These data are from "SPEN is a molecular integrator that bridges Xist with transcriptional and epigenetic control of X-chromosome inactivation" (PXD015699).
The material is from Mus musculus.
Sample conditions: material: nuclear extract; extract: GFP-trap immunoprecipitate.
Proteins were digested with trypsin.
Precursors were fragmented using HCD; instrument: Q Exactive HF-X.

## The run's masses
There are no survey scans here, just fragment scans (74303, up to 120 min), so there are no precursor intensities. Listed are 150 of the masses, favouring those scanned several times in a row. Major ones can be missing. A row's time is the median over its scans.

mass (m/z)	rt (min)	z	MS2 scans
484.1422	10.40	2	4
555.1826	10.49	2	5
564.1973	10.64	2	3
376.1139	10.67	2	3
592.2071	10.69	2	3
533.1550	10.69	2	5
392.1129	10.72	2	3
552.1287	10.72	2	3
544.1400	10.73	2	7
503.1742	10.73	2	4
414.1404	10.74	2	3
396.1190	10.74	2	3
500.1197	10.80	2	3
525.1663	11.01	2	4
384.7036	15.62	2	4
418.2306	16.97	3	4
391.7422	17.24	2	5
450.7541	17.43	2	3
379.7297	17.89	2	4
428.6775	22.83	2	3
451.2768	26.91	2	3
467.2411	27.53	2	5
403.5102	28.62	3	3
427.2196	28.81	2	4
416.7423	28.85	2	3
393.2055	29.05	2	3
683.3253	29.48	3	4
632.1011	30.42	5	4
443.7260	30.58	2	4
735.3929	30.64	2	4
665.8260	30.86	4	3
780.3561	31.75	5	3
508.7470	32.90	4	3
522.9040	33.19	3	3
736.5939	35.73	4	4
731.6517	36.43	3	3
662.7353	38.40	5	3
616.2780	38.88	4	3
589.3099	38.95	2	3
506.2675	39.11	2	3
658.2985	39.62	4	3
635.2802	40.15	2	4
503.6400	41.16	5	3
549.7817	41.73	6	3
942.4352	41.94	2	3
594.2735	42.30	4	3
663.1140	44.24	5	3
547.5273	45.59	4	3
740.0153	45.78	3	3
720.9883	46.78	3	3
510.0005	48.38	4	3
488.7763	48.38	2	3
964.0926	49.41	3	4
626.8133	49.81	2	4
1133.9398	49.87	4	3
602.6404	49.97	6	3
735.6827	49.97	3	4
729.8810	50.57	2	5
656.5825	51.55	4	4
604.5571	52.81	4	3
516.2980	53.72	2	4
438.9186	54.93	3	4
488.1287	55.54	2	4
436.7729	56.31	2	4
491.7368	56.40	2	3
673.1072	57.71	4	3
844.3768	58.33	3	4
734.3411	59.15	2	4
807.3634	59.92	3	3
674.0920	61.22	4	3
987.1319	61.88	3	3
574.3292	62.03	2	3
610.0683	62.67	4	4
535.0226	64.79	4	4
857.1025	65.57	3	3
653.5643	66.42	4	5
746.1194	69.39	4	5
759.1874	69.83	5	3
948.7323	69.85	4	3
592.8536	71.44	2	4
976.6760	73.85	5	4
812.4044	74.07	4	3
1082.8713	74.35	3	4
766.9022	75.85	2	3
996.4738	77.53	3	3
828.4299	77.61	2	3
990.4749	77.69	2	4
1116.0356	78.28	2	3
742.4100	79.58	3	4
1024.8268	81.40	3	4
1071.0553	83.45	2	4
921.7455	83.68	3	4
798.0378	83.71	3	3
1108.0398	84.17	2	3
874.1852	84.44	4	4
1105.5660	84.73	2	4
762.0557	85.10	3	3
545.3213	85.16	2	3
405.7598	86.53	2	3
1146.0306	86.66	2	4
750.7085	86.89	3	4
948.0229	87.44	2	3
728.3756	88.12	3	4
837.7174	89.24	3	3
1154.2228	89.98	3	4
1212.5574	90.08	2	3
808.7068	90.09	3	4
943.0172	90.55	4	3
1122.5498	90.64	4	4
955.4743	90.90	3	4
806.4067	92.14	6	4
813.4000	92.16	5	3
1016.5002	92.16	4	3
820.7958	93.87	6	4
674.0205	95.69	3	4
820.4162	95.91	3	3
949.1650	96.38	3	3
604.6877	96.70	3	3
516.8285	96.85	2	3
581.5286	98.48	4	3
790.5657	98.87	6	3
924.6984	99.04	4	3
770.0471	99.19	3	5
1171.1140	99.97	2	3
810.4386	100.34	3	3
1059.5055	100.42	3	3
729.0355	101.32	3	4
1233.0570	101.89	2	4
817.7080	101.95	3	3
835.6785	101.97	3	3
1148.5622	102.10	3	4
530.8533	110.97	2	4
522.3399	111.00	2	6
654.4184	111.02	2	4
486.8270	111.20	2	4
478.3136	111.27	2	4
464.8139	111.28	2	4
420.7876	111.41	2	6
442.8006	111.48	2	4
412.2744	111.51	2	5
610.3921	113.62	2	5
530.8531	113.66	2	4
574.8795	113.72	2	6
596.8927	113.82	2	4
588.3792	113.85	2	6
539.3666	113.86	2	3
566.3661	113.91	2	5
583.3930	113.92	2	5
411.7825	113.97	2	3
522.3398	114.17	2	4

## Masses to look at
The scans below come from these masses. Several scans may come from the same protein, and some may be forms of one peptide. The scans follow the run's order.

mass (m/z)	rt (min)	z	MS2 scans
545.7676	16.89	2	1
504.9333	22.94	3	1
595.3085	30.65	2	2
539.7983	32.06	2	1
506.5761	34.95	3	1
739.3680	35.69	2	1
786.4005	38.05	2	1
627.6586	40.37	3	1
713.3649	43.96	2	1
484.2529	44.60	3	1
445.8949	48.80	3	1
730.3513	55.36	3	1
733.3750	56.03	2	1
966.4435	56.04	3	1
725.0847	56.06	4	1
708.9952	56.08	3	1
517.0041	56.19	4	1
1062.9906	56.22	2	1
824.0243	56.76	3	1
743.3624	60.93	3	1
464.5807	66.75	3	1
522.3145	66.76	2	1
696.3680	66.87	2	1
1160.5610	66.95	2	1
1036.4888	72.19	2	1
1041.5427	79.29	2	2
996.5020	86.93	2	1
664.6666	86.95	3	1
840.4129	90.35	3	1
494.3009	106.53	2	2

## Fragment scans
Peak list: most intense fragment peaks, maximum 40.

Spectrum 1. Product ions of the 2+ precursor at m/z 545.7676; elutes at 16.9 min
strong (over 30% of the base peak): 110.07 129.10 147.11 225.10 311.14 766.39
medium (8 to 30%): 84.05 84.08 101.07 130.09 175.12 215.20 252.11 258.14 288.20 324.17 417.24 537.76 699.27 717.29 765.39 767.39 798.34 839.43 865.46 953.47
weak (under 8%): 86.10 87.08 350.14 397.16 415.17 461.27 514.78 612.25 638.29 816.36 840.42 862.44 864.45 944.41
Fragment annotation: 84.05 -> imm. Q-NH3, 84.08 -> imm. K-NH3, 101.07 -> imm. Q, 110.07 -> imm. H, 129.10 -> y1-H2O+, 130.09 -> y1-NH3+, 147.11 -> y1+, 252.11 -> b2+, 258.14 -> y2-NH3+, 350.14 -> b6-H2O++, 397.16 -> b3-H2O+, 415.17 -> b3+, 461.27 -> y4+, 612.25 -> b5-H2O+, 699.27 -> b6-H2O+, 717.29 -> b6+, 798.34 -> b7-H2O+, 816.36 -> b7+, 839.43 -> y7+, 944.41 -> b8+, 953.47 -> y8+
Potential peptides:
  HNYQSSVQK (firm, 99%)
Source protein: N-acetyltransferase ESCO2 (Esco2, Q8CIB9)

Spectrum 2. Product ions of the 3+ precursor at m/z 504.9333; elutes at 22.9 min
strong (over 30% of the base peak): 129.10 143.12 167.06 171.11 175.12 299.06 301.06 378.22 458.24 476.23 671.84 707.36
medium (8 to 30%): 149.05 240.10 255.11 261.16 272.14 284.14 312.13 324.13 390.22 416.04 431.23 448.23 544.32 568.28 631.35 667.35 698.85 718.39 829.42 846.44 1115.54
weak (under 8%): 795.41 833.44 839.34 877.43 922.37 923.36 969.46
Fragment annotation: 143.12 -> a2+, 171.11 -> b2+, 175.12 -> y1+, 431.23 -> y3+, 448.23 -> y12+++, 544.32 -> y4+, 631.35 -> y5+, 667.35 -> b7+, 671.84 -> y12++, 698.85 -> y13-NH3++, 707.36 -> y13++, 718.39 -> y6+, 795.41 -> b8+, 829.42 -> y7-NH3+, 846.44 -> y7+, 969.46 -> b10+, 1115.54 -> y10+
Potential peptides:
  VAARPGDQSSLQQR (firm, 99%)
Source protein: Suppressor APC domain-containing protein 2 (Sapcd2, Q9D818)

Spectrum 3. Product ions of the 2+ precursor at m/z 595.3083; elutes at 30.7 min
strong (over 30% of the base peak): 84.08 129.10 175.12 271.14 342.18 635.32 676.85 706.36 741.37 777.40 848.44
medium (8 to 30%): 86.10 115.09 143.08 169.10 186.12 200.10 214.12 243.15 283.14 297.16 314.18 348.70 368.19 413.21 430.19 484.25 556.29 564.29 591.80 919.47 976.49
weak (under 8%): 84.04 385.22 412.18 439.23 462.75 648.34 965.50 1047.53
Fragment annotation: 84.04 -> imm. Q-NH3, 115.09 -> a2+, 143.08 -> b2+, 175.12 -> y1+, 186.12 -> a3+, 200.10 -> AAG internal, 214.12 -> b3+, 243.15 -> a4+, 271.14 -> b4+, 314.18 -> a5+, 342.18 -> b5+, 385.22 -> a6+, 413.21 -> b6+, 484.25 -> b7+, 564.29 -> y5+, 635.32 -> y6+, 706.36 -> y7+, 777.40 -> y8+, 848.44 -> y9+, 919.47 -> y10+, 976.49 -> y11+, 1047.53 -> y12+
Potential peptides:
  AAAGAAAAAGGFQR (firm, 99%)
Source protein: AT-rich interactive domain-containing protein 1B (Arid1b, E9Q4N7)

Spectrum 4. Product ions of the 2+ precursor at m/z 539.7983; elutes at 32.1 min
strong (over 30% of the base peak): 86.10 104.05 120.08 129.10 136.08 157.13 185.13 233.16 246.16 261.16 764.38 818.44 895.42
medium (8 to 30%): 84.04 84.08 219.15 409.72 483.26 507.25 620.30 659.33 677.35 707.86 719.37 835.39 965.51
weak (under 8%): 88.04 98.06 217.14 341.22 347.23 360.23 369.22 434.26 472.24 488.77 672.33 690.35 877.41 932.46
Fragment annotation: 84.08 -> imm. K-NH3, 86.10 -> imm. L/I, 88.04 -> imm. D, 120.08 -> imm. F, 129.10 -> y1-H2O+, 233.16 -> a2+, 261.16 -> b2+, 360.23 -> b3+, 409.72 -> y7++, 483.26 -> y8++, 620.30 -> y5+, 719.37 -> y6+, 818.44 -> y7+, 965.51 -> y8+
Potential peptides:
  LFVVDRSDK (good, 95%)
Source protein: AT-rich interactive domain-containing protein 1B (Arid1b, E9Q4N7)

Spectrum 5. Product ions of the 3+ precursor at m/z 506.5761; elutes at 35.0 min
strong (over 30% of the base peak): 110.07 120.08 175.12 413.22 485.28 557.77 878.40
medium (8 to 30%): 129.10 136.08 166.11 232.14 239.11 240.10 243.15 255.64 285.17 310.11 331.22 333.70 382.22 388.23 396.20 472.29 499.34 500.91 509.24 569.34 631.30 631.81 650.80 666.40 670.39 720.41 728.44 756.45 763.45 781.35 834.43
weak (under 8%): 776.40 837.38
Fragment annotation: 120.08 -> imm. F, 136.08 -> imm. Y, 166.11 -> y2++, 175.12 -> y1+, 239.11 -> b2-H2O+, 240.10 -> b2-NH3+, 331.22 -> y2+, 509.24 -> y8++, 557.77 -> y9++, 631.30 -> y10++, 837.38 -> y7-NH3+
Potential peptides:
  QQFPYGTSYDRR (good, 90%)
Source protein: AT-rich interactive domain-containing protein 1B (Arid1b, E9Q4N7)
Further peaks fit a co-eluting peptide: QRQPPLLGDHPAEYGEGR/4 at m/z 505.76, with 232.14 -> y2+, 413.22 -> b3+, 720.41 -> b6+, 781.35 -> y7+, 878.40 -> y8+

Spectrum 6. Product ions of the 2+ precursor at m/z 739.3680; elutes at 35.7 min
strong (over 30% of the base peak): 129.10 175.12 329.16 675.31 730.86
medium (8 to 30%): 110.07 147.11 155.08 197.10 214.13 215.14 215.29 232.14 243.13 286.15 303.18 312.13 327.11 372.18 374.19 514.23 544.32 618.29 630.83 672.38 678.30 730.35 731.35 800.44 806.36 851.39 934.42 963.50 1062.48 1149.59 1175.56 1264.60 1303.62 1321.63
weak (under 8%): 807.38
Fragment annotation: 175.12 -> y1+, 197.10 -> b2-NH3+, 214.13 -> b2+, 286.15 -> y2-NH3+, 303.18 -> y2+, 312.13 -> b3-NH3+, 329.16 -> b3+, 544.32 -> y4+, 672.38 -> y5+, 678.30 -> b5+, 730.35 -> prec-H2O++, 730.86 -> prec-NH3++, 800.44 -> y6+, 806.36 -> b6+, 934.42 -> b7+, 963.50 -> y7+, 1062.48 -> b8+, 1149.59 -> y8+, 1175.56 -> b9+, 1264.60 -> y9+, 1303.62 -> b10+
Potential peptides:
  GRDWYQQQLQR (firm, 99%)
Source protein: Suppressor APC domain-containing protein 2 (Sapcd2, Q9D818)

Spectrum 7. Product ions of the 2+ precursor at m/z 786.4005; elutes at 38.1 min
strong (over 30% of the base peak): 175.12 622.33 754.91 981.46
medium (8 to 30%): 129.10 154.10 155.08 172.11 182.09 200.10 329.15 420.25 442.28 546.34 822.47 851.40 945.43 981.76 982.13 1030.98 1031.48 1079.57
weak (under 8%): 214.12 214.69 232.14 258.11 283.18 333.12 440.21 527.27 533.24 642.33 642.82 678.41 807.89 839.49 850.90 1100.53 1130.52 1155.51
Fragment annotation: 175.12 -> y1+, 214.12 -> b3+, 232.14 -> y2+, 258.11 -> AAD internal, 329.15 -> b4+, 420.25 -> y8++, 442.28 -> y4+, 533.24 -> b6+, 622.33 -> y12++, 678.41 -> y6-NH3+, 839.49 -> y8+, 1079.57 -> y11-NH3+, 1130.52 -> b12+
Potential peptides:
  AAADFGAEGSPRPLGR (good, 90%)
Source protein: Suppressor APC domain-containing protein 2 (Sapcd2, Q9D818)

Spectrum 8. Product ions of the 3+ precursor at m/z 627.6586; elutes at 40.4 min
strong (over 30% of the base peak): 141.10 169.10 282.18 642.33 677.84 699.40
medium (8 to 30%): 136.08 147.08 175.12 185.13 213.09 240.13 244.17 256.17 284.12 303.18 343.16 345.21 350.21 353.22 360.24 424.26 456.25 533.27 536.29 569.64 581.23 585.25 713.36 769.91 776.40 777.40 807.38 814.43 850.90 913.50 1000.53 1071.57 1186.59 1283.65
Fragment annotation: 141.10 -> PA-CO internal, 147.08 -> a2+, 169.10 -> PA internal, 185.13 -> AL internal, 213.09 -> PD internal, 240.13 -> AAP internal, 244.17 -> y2+, 256.17 -> ALA internal, 282.18 -> PAL internal, 284.12 -> APD internal, 343.16 -> b4+, 345.21 -> y3+, 350.21 -> y6++, 353.22 -> PALA internal, 424.26 -> PALAA internal, 456.25 -> b5+, 536.29 -> y10++, 569.64 -> y17+++, 585.25 -> PDASVD internal, 642.33 -> y12++, 677.84 -> y13++, 699.40 -> y6+, 713.36 -> y14++, 769.91 -> y15++, 814.43 -> y7+, 913.50 -> y8+, 1000.53 -> y9+, 1071.57 -> y10+, 1186.59 -> y11+, 1283.65 -> y12+
Potential peptides:
  SSPALAAPDASVDPKETPK (firm, 99%)
Source protein: AT-rich interactive domain-containing protein 1B (Arid1b, E9Q4N7)

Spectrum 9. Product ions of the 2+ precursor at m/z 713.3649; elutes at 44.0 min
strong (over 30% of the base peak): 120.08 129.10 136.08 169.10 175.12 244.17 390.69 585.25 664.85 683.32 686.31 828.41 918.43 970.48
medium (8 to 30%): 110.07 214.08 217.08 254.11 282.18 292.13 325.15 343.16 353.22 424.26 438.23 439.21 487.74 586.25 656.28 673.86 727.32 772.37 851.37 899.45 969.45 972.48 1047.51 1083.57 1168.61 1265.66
Relative to scan 8, this peptide measures about 455.24 Da lighter. Recurring here: that scan's b4+ and y2+. Moved by the same mass: that scan's y12+ to 828.41 (y8+ here).
Fragment annotation: 129.10 -> y1-H2O+, 244.17 -> y2+, 254.11 -> b3-H2O+, 282.18 -> PAL internal, 325.15 -> b4-H2O+, 343.16 -> b4+, 353.22 -> PALA internal, 424.26 -> PALAA internal, 438.23 -> b5-H2O+, 585.25 -> PDASVD internal, 828.41 -> y8+, 899.45 -> y9+, 970.48 -> y10+, 1083.57 -> y11+
Potential peptides:
  SSPALAAPDASVDPK (good, 90%)
Source protein: AT-rich interactive domain-containing protein 1B (Arid1b, E9Q4N7)

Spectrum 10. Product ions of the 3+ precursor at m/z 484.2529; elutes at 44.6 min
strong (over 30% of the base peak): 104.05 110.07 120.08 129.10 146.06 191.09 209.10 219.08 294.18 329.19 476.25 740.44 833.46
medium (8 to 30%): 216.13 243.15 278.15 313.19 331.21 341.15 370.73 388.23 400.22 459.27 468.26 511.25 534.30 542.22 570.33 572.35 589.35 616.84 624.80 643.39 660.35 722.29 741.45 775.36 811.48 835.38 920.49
Fragment annotation: 104.05 -> imm. M, 120.08 -> imm. F, 129.10 -> y1-H2O+, 191.09 -> a2+, 219.08 -> b2+, 278.15 -> y2+, 313.19 -> PSK internal, 400.22 -> SPSK internal, 476.25 -> y4+, 616.84 -> y11++, 660.35 -> y12++, 833.46 -> y7+, 920.49 -> y8+
Potential peptides:
  MSPSKSPFLPTMK (firm, 99%)
Source protein: AT-rich interactive domain-containing protein 1B (Arid1b, E9Q4N7)

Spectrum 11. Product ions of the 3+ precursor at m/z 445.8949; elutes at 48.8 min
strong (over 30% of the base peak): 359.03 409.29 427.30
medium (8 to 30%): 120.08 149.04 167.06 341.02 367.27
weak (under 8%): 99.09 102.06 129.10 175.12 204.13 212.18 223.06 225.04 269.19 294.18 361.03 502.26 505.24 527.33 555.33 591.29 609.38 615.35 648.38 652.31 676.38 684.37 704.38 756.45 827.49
Fragment annotation: 102.06 -> a1+, 120.08 -> imm. F, 129.10 -> y1-H2O+, 204.13 -> y2+, 505.24 -> y4+, 555.33 -> b5+, 652.31 -> y5+, 684.37 -> b6+
Potential peptides:
  ERVVAEFWDGK (good, 90%)
Source protein: N-acetyltransferase ESCO2 (Esco2, Q8CIB9)

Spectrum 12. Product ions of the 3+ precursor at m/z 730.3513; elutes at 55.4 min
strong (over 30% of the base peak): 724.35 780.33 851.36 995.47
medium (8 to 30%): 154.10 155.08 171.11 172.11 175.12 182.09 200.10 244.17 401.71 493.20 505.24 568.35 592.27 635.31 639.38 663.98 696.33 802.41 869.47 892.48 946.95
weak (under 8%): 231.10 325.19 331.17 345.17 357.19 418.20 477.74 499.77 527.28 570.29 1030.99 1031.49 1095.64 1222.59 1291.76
Fragment annotation: nothing assigned
Potential peptides: unassigned

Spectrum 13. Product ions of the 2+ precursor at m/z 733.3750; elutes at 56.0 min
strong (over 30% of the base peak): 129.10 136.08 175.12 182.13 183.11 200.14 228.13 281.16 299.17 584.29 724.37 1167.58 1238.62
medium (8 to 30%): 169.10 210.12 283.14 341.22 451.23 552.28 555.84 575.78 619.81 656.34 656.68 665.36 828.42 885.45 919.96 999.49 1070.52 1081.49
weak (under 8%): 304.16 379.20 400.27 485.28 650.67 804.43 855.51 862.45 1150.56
Fragment annotation: 136.08 -> imm. Y, 169.10 -> AP internal, 175.12 -> y1+, 200.14 -> a2+, 210.12 -> b2-H2O+, 228.13 -> b2+, 281.16 -> b3-H2O+, 283.14 -> PAN internal, 299.17 -> b3+, 304.16 -> y2+, 379.20 -> b4-NH3+, 451.23 -> y3+, 552.28 -> y4+, 575.78 -> y10-NH3++, 584.29 -> y10++, 619.81 -> y11++, 665.36 -> y5+, 724.37 -> prec-H2O++, 828.42 -> y6+, 885.45 -> y7+, 999.49 -> y8+, 1070.52 -> y9+, 1150.56 -> y10-NH3+, 1167.58 -> y10+, 1238.62 -> y11+
Potential peptides:
  QVAPANGYLTFER (firm, 99%)
Source protein: Suppressor APC domain-containing protein 2 (Sapcd2, Q9D818)

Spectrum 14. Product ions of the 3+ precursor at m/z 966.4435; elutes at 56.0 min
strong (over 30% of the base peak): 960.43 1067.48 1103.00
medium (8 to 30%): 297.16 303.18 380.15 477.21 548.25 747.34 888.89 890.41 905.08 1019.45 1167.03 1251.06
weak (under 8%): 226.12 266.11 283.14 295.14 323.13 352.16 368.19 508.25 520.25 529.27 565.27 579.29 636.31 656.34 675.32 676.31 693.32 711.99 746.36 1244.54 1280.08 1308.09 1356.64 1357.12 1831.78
Fragment annotation: 226.12 -> GPA internal, 266.11 -> b3-NH3+, 283.14 -> b3+, 297.16 -> PAQ internal, 303.18 -> y2+, 323.13 -> b4-NH3+, 368.19 -> PAQA internal, 380.15 -> b5-NH3+, 477.21 -> b6-NH3+, 508.25 -> PGGPAQ internal, 529.27 -> y4+, 548.25 -> b7-NH3+, 565.27 -> b7+, 675.32 -> b8-H2O+, 676.31 -> b8-NH3+, 693.32 -> b8+, 746.36 -> b9-H2O+, 747.34 -> b9-NH3+, 888.89 -> y15++, 890.41 -> y7+, 960.43 -> prec-H2O+++, 1067.48 -> y18++, 1103.00 -> y19++, 1167.03 -> y20++, 1251.06 -> y22++, 1308.09 -> y24++
Potential peptides:
  QGPGGPAQAPPYPGMNRTDDMMVPEQR (good, 90%)
Source protein: AT-rich interactive domain-containing protein 1B (Arid1b, E9Q4N7)

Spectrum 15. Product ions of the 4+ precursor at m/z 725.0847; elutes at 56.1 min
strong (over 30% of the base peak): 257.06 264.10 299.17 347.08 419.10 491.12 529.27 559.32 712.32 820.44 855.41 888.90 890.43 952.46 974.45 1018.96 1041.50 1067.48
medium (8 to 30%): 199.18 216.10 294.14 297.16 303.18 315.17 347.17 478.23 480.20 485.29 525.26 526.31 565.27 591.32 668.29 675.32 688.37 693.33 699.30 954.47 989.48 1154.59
The same neutral mass as scan 14, in a different charge state and at about the same time. Shared peaks include scan 14's b8+, y2+, y4+, y7+, y15++ and y18++.
Fragment annotation: 297.16 -> PAQ internal, 303.18 -> y2+, 529.27 -> y4+, 675.32 -> b8-H2O+, 693.33 -> b8+, 888.90 -> y15++, 890.43 -> y7+, 1018.96 -> y17++, 1067.48 -> y18++
Potential peptides:
  QGPGGPAQAPPYPGMNRTDDMMVPEQR (good, 90%)
Source protein: AT-rich interactive domain-containing protein 1B (Arid1b, E9Q4N7)

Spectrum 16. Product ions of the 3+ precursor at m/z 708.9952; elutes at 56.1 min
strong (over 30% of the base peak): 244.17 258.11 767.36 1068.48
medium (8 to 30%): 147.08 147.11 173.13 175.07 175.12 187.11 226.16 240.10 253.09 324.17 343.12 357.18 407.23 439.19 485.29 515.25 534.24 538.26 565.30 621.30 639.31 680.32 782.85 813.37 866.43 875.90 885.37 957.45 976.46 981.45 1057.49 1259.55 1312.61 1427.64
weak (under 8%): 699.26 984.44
Fragment annotation: 147.08 -> a2+, 147.11 -> y1+, 175.07 -> b2+, 187.11 -> VS internal, 226.16 -> y2-H2O+, 244.17 -> y2+, 253.09 -> HD internal, 258.11 -> b3-H2O+, 324.17 -> SVH internal, 357.18 -> b4-H2O+, 407.23 -> y3+, 439.19 -> SVHD internal, 565.30 -> y5+, 680.32 -> y6+, 767.36 -> y7+, 782.85 -> y14++, 813.37 -> b8+, 866.43 -> y8+, 875.90 -> y16++, 981.45 -> y9+, 1057.49 -> b10+, 1068.48 -> y10+, 1259.55 -> b12+, 1312.61 -> y12+, 1427.64 -> y13+
Potential peptides:
  SSTVSVHDPFSDVSDSAYPK (firm, 99%)
Source protein: AT-rich interactive domain-containing protein 1B (Arid1b, E9Q4N7)

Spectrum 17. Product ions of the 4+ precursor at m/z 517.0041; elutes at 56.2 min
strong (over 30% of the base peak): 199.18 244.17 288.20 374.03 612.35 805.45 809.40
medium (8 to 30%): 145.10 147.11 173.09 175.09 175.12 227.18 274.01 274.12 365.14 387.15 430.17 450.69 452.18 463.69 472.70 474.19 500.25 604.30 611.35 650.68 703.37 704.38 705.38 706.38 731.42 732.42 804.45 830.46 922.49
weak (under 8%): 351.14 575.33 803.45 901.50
Fragment annotation: nothing assigned
Potential peptides: unknown

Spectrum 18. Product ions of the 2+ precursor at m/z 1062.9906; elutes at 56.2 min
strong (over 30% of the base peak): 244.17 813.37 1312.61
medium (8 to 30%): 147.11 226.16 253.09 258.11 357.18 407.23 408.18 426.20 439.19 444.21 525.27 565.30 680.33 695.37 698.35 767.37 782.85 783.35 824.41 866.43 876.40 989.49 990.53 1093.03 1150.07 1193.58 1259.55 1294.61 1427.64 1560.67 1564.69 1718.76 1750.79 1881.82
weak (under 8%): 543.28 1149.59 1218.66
The same neutral mass as scan 16, in a different charge state and at about the same time. Recurring here: scan 16's y3+, y5+, y6+, y7+, y8+, y12+, y13+ and y14++.
Fragment annotation: 147.11 -> y1+, 226.16 -> y2-H2O+, 244.17 -> y2+, 253.09 -> HD internal, 258.11 -> b3-H2O+, 357.18 -> b4-H2O+, 407.23 -> y3+, 439.19 -> SVHD internal, 444.21 -> b5-H2O+, 543.28 -> b6-H2O+, 565.30 -> y5+, 680.33 -> y6+, 698.35 -> b7+, 767.37 -> y7+, 782.85 -> y14++, 783.35 -> y14++ 13C, 813.37 -> b8+, 866.43 -> y8+, 1259.55 -> b12+, 1312.61 -> y12+, 1427.64 -> y13+, 1560.67 -> b15+, 1564.69 -> y14+, 1718.76 -> b17+, 1750.79 -> y16+, 1881.82 -> b18+
Potential peptides:
  SSTVSVHDPFSDVSDSAYPK (firm, 99%)
Source protein: AT-rich interactive domain-containing protein 1B (Arid1b, E9Q4N7)

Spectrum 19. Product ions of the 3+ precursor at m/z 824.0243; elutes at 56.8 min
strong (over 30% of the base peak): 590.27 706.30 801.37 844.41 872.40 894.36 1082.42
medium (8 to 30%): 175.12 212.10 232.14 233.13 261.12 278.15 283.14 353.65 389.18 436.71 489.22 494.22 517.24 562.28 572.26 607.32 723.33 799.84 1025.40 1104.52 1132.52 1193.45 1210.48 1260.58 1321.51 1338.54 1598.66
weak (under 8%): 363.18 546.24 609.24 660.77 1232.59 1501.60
Fragment annotation: 175.12 -> y1+, 212.10 -> PN internal, 232.14 -> y2+, 233.13 -> PY-CO internal, 261.12 -> PY internal, 283.14 -> PNA internal, 353.65 -> y6++, 363.18 -> y3+, 389.18 -> PYQ internal, 436.71 -> b8++, 489.22 -> b4+, 494.22 -> y4+, 517.24 -> PYQQ internal, 562.28 -> a5+, 572.26 -> b5-H2O+, 590.27 -> b5+, 609.24 -> y5+, 660.77 -> y12-H2O++, 706.30 -> y6+, 723.33 -> b13++, 799.84 -> y14++, 801.37 -> b7+, 844.41 -> a8+, 872.40 -> b8+, 894.36 -> y8+, 1025.40 -> y9+, 1082.42 -> y10+, 1104.52 -> a10+, 1132.52 -> b10+, 1193.45 -> y11-NH3+, 1210.48 -> y11+, 1232.59 -> a11+, 1260.58 -> b11+, 1321.51 -> y12-NH3+, 1338.54 -> y12+, 1501.60 -> y13+, 1598.66 -> y14+
Potential peptides:
  RNSMTPNAPYQQGMGMPDMMGR (firm, 99%)
Source protein: AT-rich interactive domain-containing protein 1B (Arid1b, E9Q4N7)

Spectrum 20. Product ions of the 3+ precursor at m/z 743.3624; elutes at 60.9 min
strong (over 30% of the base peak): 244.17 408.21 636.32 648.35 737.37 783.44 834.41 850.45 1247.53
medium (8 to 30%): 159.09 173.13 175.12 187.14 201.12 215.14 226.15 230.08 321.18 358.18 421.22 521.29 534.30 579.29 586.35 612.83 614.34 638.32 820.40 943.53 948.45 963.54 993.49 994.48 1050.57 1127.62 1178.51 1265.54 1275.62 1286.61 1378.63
Fragment annotation: 173.13 -> SL-CO internal, 187.14 -> TL-CO internal, 201.12 -> SL internal, 215.14 -> TL internal, 230.08 -> DN internal, 321.18 -> y3+, 408.21 -> y4+, 421.22 -> b3+, 521.29 -> y5+, 534.30 -> b4+, 636.32 -> y6+, 648.35 -> b5+, 737.37 -> y7+, 834.41 -> b7+, 850.45 -> y8+, 948.45 -> b8+, 963.54 -> y9+, 1050.57 -> y10+, 1178.51 -> b10+, 1247.53 -> b11-H2O+, 1265.54 -> b11+, 1378.63 -> b12+
Potential peptides:
  RYTLNADNDDSLLTDISSSK (firm, 99%)
Source protein: N-acetyltransferase ESCO2 (Esco2, Q8CIB9)

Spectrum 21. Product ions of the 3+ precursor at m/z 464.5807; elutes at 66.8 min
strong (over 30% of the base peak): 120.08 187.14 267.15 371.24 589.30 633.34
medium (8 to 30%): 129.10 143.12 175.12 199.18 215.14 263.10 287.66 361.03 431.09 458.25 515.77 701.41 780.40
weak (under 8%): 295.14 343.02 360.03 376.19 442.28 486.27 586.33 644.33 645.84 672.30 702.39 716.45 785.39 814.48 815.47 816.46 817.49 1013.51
Fragment annotation: 120.08 -> imm. F, 175.12 -> y1+, 187.14 -> a2+, 215.14 -> b2+, 263.10 -> FD internal, 287.66 -> y4++, 376.19 -> LFD internal, 458.25 -> y7++, 515.77 -> y8++, 589.30 -> y9++, 645.84 -> y10++, 672.30 -> y5-NH3+, 785.39 -> y6-NH3+, 1013.51 -> y8-NH3+
Potential peptides:
  TLFDILDDRQR (firm, 99%)
Source protein: Suppressor APC domain-containing protein 2 (Sapcd2, Q9D818)

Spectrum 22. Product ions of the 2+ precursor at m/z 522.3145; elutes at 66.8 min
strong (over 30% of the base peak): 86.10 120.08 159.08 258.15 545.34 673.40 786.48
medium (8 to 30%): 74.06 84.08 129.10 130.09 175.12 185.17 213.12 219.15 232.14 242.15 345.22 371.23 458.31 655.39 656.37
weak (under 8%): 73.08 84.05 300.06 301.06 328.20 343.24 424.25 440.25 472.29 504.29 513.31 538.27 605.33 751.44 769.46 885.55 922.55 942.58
Fragment annotation: 74.06 -> a1+, 84.05 -> imm. Q-NH3, 86.10 -> imm. L/I, 159.08 -> b2+, 175.12 -> y1+, 232.14 -> y2+, 242.15 -> LQ internal, 258.15 -> b3+, 328.20 -> y3-NH3+, 343.24 -> a4+, 345.22 -> y3+, 371.23 -> b4+, 458.31 -> y4+, 513.31 -> prec-H2O++, 545.34 -> y5+, 655.39 -> y6-H2O+, 656.37 -> y6-NH3+, 673.40 -> y6+, 769.46 -> y7-NH3+, 786.48 -> y7+, 885.55 -> y8+, 942.58 -> y9+
Potential peptides:
  TGVLQSLLGR (firm, 99%)
Source protein: Mitochondrial Rho GTPase 1 (Rhot1, Q8BG51)

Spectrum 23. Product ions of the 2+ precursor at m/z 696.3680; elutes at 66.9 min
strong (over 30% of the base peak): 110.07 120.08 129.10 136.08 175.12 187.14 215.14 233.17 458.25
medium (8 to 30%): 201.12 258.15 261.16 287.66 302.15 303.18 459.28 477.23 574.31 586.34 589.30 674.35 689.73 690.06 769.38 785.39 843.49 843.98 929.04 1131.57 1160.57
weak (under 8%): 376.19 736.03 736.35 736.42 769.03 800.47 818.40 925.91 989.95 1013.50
The same neutral mass as scan 21, in a different charge state and at about the same time. Recurring here: scan 21's b2+, y1+, y7++ and y9++.
Fragment annotation: 120.08 -> imm. F, 175.12 -> y1+, 187.14 -> a2+, 215.14 -> b2+, 233.17 -> LF-CO internal, 261.16 -> LF internal, 303.18 -> y2+, 376.19 -> LFD internal, 458.25 -> y7++, 459.28 -> y3+, 477.23 -> b4+, 574.31 -> y4+, 589.30 -> y9++, 785.39 -> y6-NH3+, 1013.50 -> y8-NH3+, 1160.57 -> y9-NH3+
Potential peptides:
  TLFDILDDRQR (firm, 99%)
Source protein: Suppressor APC domain-containing protein 2 (Sapcd2, Q9D818)

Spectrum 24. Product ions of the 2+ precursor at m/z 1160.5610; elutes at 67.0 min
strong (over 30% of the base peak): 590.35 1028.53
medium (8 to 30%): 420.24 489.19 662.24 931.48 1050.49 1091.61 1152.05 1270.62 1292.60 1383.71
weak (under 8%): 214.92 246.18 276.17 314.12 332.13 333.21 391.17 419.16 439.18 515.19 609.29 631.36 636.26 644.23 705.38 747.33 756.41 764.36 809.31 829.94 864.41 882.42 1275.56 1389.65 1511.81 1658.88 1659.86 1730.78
Fragment annotation: 246.18 -> y2+, 276.17 -> FK internal, 314.12 -> b3-H2O+, 332.13 -> b3+, 333.21 -> y3+, 391.17 -> a4+, 419.16 -> b4+, 420.24 -> y4+, 439.18 -> PPED internal, 515.19 -> b5-H2O+, 590.35 -> y6+, 609.29 -> PPEDGI internal, 644.23 -> b6-H2O+, 662.24 -> b6+, 705.38 -> y7+, 756.41 -> y14++, 809.31 -> b7+, 829.94 -> y15++, 931.48 -> y9+, 1028.53 -> y10+, 1050.49 -> b9+, 1152.05 -> prec-NH3++, 1270.62 -> y12+, 1275.56 -> b11-NH3+, 1292.60 -> b11+, 1383.71 -> y13+, 1389.65 -> b12+, 1511.81 -> y14+, 1658.88 -> y15+, 1730.78 -> b15+
Potential peptides:
  (ac)-MTGSNEFKLNQPPEDGISSVK (firm, 99%)
Source protein: Mitotic checkpoint protein BUB3 (Bub3, Q9WVA3)

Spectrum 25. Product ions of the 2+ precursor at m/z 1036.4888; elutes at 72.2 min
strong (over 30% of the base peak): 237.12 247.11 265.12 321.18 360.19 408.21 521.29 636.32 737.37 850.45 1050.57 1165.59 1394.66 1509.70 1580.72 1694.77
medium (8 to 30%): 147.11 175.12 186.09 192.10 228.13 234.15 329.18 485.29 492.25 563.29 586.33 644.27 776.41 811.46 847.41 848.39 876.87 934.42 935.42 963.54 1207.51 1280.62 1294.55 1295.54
Compared with scan 20, the neutral mass is about 156.10 Da lighter. Recurring here: scan 20's y3+, y4+, y5+, y6+, y7+, y8+, y9+ and y10+. Moved by the same mass: that scan's b3+ to 265.12 (b2+ here), b5+ to 492.25 (b4+ here).
Fragment annotation: 147.11 -> y1+, 186.09 -> NA internal, 228.13 -> LN internal, 234.15 -> y2+, 237.12 -> a2+, 247.11 -> b2-H2O+, 265.12 -> b2+, 321.18 -> y3+, 329.18 -> TLN internal, 360.19 -> b3-H2O+, 408.21 -> y4+, 492.25 -> b4+, 521.29 -> y5+, 563.29 -> b5+, 636.32 -> y6+, 737.37 -> y7+, 850.45 -> y8+, 963.54 -> y9+, 1050.57 -> y10+, 1165.59 -> y11+, 1280.62 -> y12+, 1394.66 -> y13+, 1509.70 -> y14+, 1580.72 -> y15+, 1694.77 -> y16+
Potential peptides:
  YTLNADNDDSLLTDISSSK (firm, 99%)
Source protein: N-acetyltransferase ESCO2 (Esco2, Q8CIB9)

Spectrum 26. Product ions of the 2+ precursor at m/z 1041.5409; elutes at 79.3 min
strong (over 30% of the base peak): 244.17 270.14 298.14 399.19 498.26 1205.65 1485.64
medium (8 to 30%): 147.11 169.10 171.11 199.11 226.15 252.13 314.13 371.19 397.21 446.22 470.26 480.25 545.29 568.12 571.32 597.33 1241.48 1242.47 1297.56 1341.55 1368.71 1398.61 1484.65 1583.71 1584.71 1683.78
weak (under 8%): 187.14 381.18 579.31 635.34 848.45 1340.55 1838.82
Fragment annotation: 147.11 -> y1+, 187.14 -> a2+, 635.34 -> y6+, 848.45 -> y8+, 1205.65 -> y11+, 1368.71 -> y12+
Potential peptides:
  TISPESVYPIFNVSSVNTK (good, 90%)
Source protein: N-acetyltransferase ESCO2 (Esco2, Q8CIB9)

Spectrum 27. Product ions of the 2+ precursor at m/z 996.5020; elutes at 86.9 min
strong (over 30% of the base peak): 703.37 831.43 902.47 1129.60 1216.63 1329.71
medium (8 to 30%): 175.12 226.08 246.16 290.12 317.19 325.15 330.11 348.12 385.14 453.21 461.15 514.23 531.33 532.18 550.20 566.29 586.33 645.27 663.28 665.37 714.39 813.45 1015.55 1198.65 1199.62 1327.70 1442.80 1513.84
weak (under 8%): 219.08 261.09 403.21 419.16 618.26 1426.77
Fragment annotation: 175.12 -> y1+, 219.08 -> MS internal, 246.16 -> y2+, 261.09 -> b2+, 290.12 -> SMA internal, 317.19 -> y3+, 330.11 -> b3-H2O+, 348.12 -> b3+, 461.15 -> b4-H2O+, 531.33 -> y5+, 550.20 -> b5+, 645.27 -> b6-H2O+, 663.28 -> b6+, 703.37 -> y7+, 831.43 -> y8+, 902.47 -> y9+, 1015.55 -> y10+, 1129.60 -> y11+, 1216.63 -> y12+, 1329.71 -> y13+, 1442.80 -> y14+, 1513.84 -> y15+
Potential peptides:
  EMSMALLSNLAQGDTLAAR (firm, 99%)
Source protein: AT-rich interactive domain-containing protein 1B (Arid1b, E9Q4N7)

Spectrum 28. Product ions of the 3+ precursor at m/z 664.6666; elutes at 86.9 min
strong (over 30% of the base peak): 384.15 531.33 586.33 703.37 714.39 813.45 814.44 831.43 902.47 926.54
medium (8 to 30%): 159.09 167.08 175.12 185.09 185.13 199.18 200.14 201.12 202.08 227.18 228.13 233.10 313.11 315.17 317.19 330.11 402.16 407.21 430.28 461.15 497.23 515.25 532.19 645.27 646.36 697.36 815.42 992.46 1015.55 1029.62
The same neutral mass as scan 27, at another charge and at about the same time. Shared peaks include scan 27's y1+, y3+, y5+, y7+, y8+, y9+ and y10+.
Fragment annotation: 175.12 -> y1+, 185.13 -> AL internal, 199.18 -> LL-CO internal, 200.14 -> NL-CO internal, 201.12 -> LS internal, 202.08 -> SN internal, 227.18 -> LL internal, 228.13 -> NL internal, 233.10 -> a2+, 315.17 -> y6-NH3++, 317.19 -> y3+, 330.11 -> b3-H2O+, 402.16 -> QGDT internal, 407.21 -> y8-H2O++, 430.28 -> y4+, 461.15 -> b4-H2O+, 531.33 -> y5+, 532.19 -> b5-H2O+, 645.27 -> b6-H2O+, 703.37 -> y7+, 831.43 -> y8+, 902.47 -> y9+, 1015.55 -> y10+
Potential peptides:
  EMSMALLSNLAQGDTLAAR (firm, 99%)
Source protein: AT-rich interactive domain-containing protein 1B (Arid1b, E9Q4N7)

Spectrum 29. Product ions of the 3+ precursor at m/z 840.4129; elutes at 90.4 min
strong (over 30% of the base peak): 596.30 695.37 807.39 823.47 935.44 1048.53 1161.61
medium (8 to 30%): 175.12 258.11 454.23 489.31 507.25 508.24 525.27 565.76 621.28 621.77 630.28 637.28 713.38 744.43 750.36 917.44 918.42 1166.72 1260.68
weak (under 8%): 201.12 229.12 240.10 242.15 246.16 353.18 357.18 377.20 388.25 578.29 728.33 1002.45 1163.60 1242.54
Fragment annotation: 175.12 -> y1+, 201.12 -> LD-CO internal, 229.12 -> LD internal, 240.10 -> QE-H2O internal, 242.15 -> LQ internal, 246.16 -> y2+, 258.11 -> QE internal, 357.18 -> LDQ internal, 377.20 -> y3+, 508.24 -> y4+, 565.76 -> b9++, 621.28 -> b10-H2O++, 621.77 -> b10-NH3++, 630.28 -> b10++, 637.28 -> y5+, 728.33 -> b6-NH3+, 750.36 -> y6+, 807.39 -> y7+, 918.42 -> y8-NH3+, 935.44 -> y8+, 1002.45 -> b8+, 1048.53 -> y9+, 1161.61 -> y10+, 1242.54 -> b10-NH3+, 1260.68 -> y11+
Potential peptides:
  QMKELDQEQEVLLQGLEMMAR (firm, 99%)
Source protein: Suppressor APC domain-containing protein 2 (Sapcd2, Q9D818)

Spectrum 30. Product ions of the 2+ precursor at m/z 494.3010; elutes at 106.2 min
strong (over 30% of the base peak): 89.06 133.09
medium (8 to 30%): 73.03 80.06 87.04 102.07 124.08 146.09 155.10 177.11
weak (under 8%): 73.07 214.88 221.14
Fragment annotation: nothing assigned
Potential peptides: no peptide assigned

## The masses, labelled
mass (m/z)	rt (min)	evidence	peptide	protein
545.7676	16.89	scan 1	HNYQSSVQK	Esco2
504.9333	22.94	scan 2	VAARPGDQSSLQQR	Sapcd2
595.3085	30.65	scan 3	AAAGAAAAAGGFQR	Arid1b
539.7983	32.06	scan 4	LFVVDRSDK	Arid1b
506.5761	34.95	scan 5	QQFPYGTSYDRR	Arid1b
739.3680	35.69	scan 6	GRDWYQQQLQR	Sapcd2
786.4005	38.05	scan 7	AAADFGAEGSPRPLGR	Sapcd2
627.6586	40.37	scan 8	SSPALAAPDASVDPKETPK	Arid1b
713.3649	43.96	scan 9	SSPALAAPDASVDPK	Arid1b
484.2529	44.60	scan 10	MSPSKSPFLPTMK	Arid1b
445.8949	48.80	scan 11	ERVVAEFWDGK	Esco2
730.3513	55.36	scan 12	unknown	-
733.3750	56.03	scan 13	QVAPANGYLTFER	Sapcd2
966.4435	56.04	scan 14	QGPGGPAQAPPYPGMNRTDDMMVPEQR	Arid1b
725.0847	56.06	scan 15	QGPGGPAQAPPYPGMNRTDDMMVPEQR	Arid1b
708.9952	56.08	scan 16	SSTVSVHDPFSDVSDSAYPK	Arid1b
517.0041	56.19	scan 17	unknown	-
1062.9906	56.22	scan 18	SSTVSVHDPFSDVSDSAYPK	Arid1b
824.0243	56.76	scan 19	RNSMTPNAPYQQGMGMPDMMGR	Arid1b
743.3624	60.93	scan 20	RYTLNADNDDSLLTDISSSK	Esco2
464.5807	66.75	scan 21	TLFDILDDRQR	Sapcd2
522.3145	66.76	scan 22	TGVLQSLLGR	Rhot1
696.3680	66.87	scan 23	TLFDILDDRQR	Sapcd2
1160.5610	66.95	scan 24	(ac)-MTGSNEFKLNQPPEDGISSVK	Bub3
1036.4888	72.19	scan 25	YTLNADNDDSLLTDISSSK	Esco2
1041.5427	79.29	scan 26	TISPESVYPIFNVSSVNTK	Esco2
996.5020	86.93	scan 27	EMSMALLSNLAQGDTLAAR	Arid1b
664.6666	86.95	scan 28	EMSMALLSNLAQGDTLAAR	Arid1b
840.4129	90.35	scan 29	QMKELDQEQEVLLQGLEMMAR	Sapcd2
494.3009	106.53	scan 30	unknown	-

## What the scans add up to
- Scans 1, 11, 20, 25 and 26: 5 peptides of N-acetyltransferase ESCO2 (Esco2, Q8CIB9). These scans cover residues 12-31, 46-54, 315-333 and 423-433 of its 592 residues.
- Scans 2, 6, 7, 13, 21, 23 and 29: 6 peptides of Suppressor APC domain-containing protein 2 (Sapcd2, Q9D818). These scans cover residues 34-44, 74-86, 108-121, 230-261 and 274-289 of its 391 residues.
- Scans 3, 4, 5, 8, 9, 10, 14, 15, 16, 18, 19, 27 and 28: 10 peptides of AT-rich interactive domain-containing protein 1B (Arid1b, E9Q4N7). These scans cover residues 467-480, 1288-1329, 1384-1395, 1536-1562, 1624-1636, 1818-1836, 1854-1862 and 2186-2204 of its 2306 residues.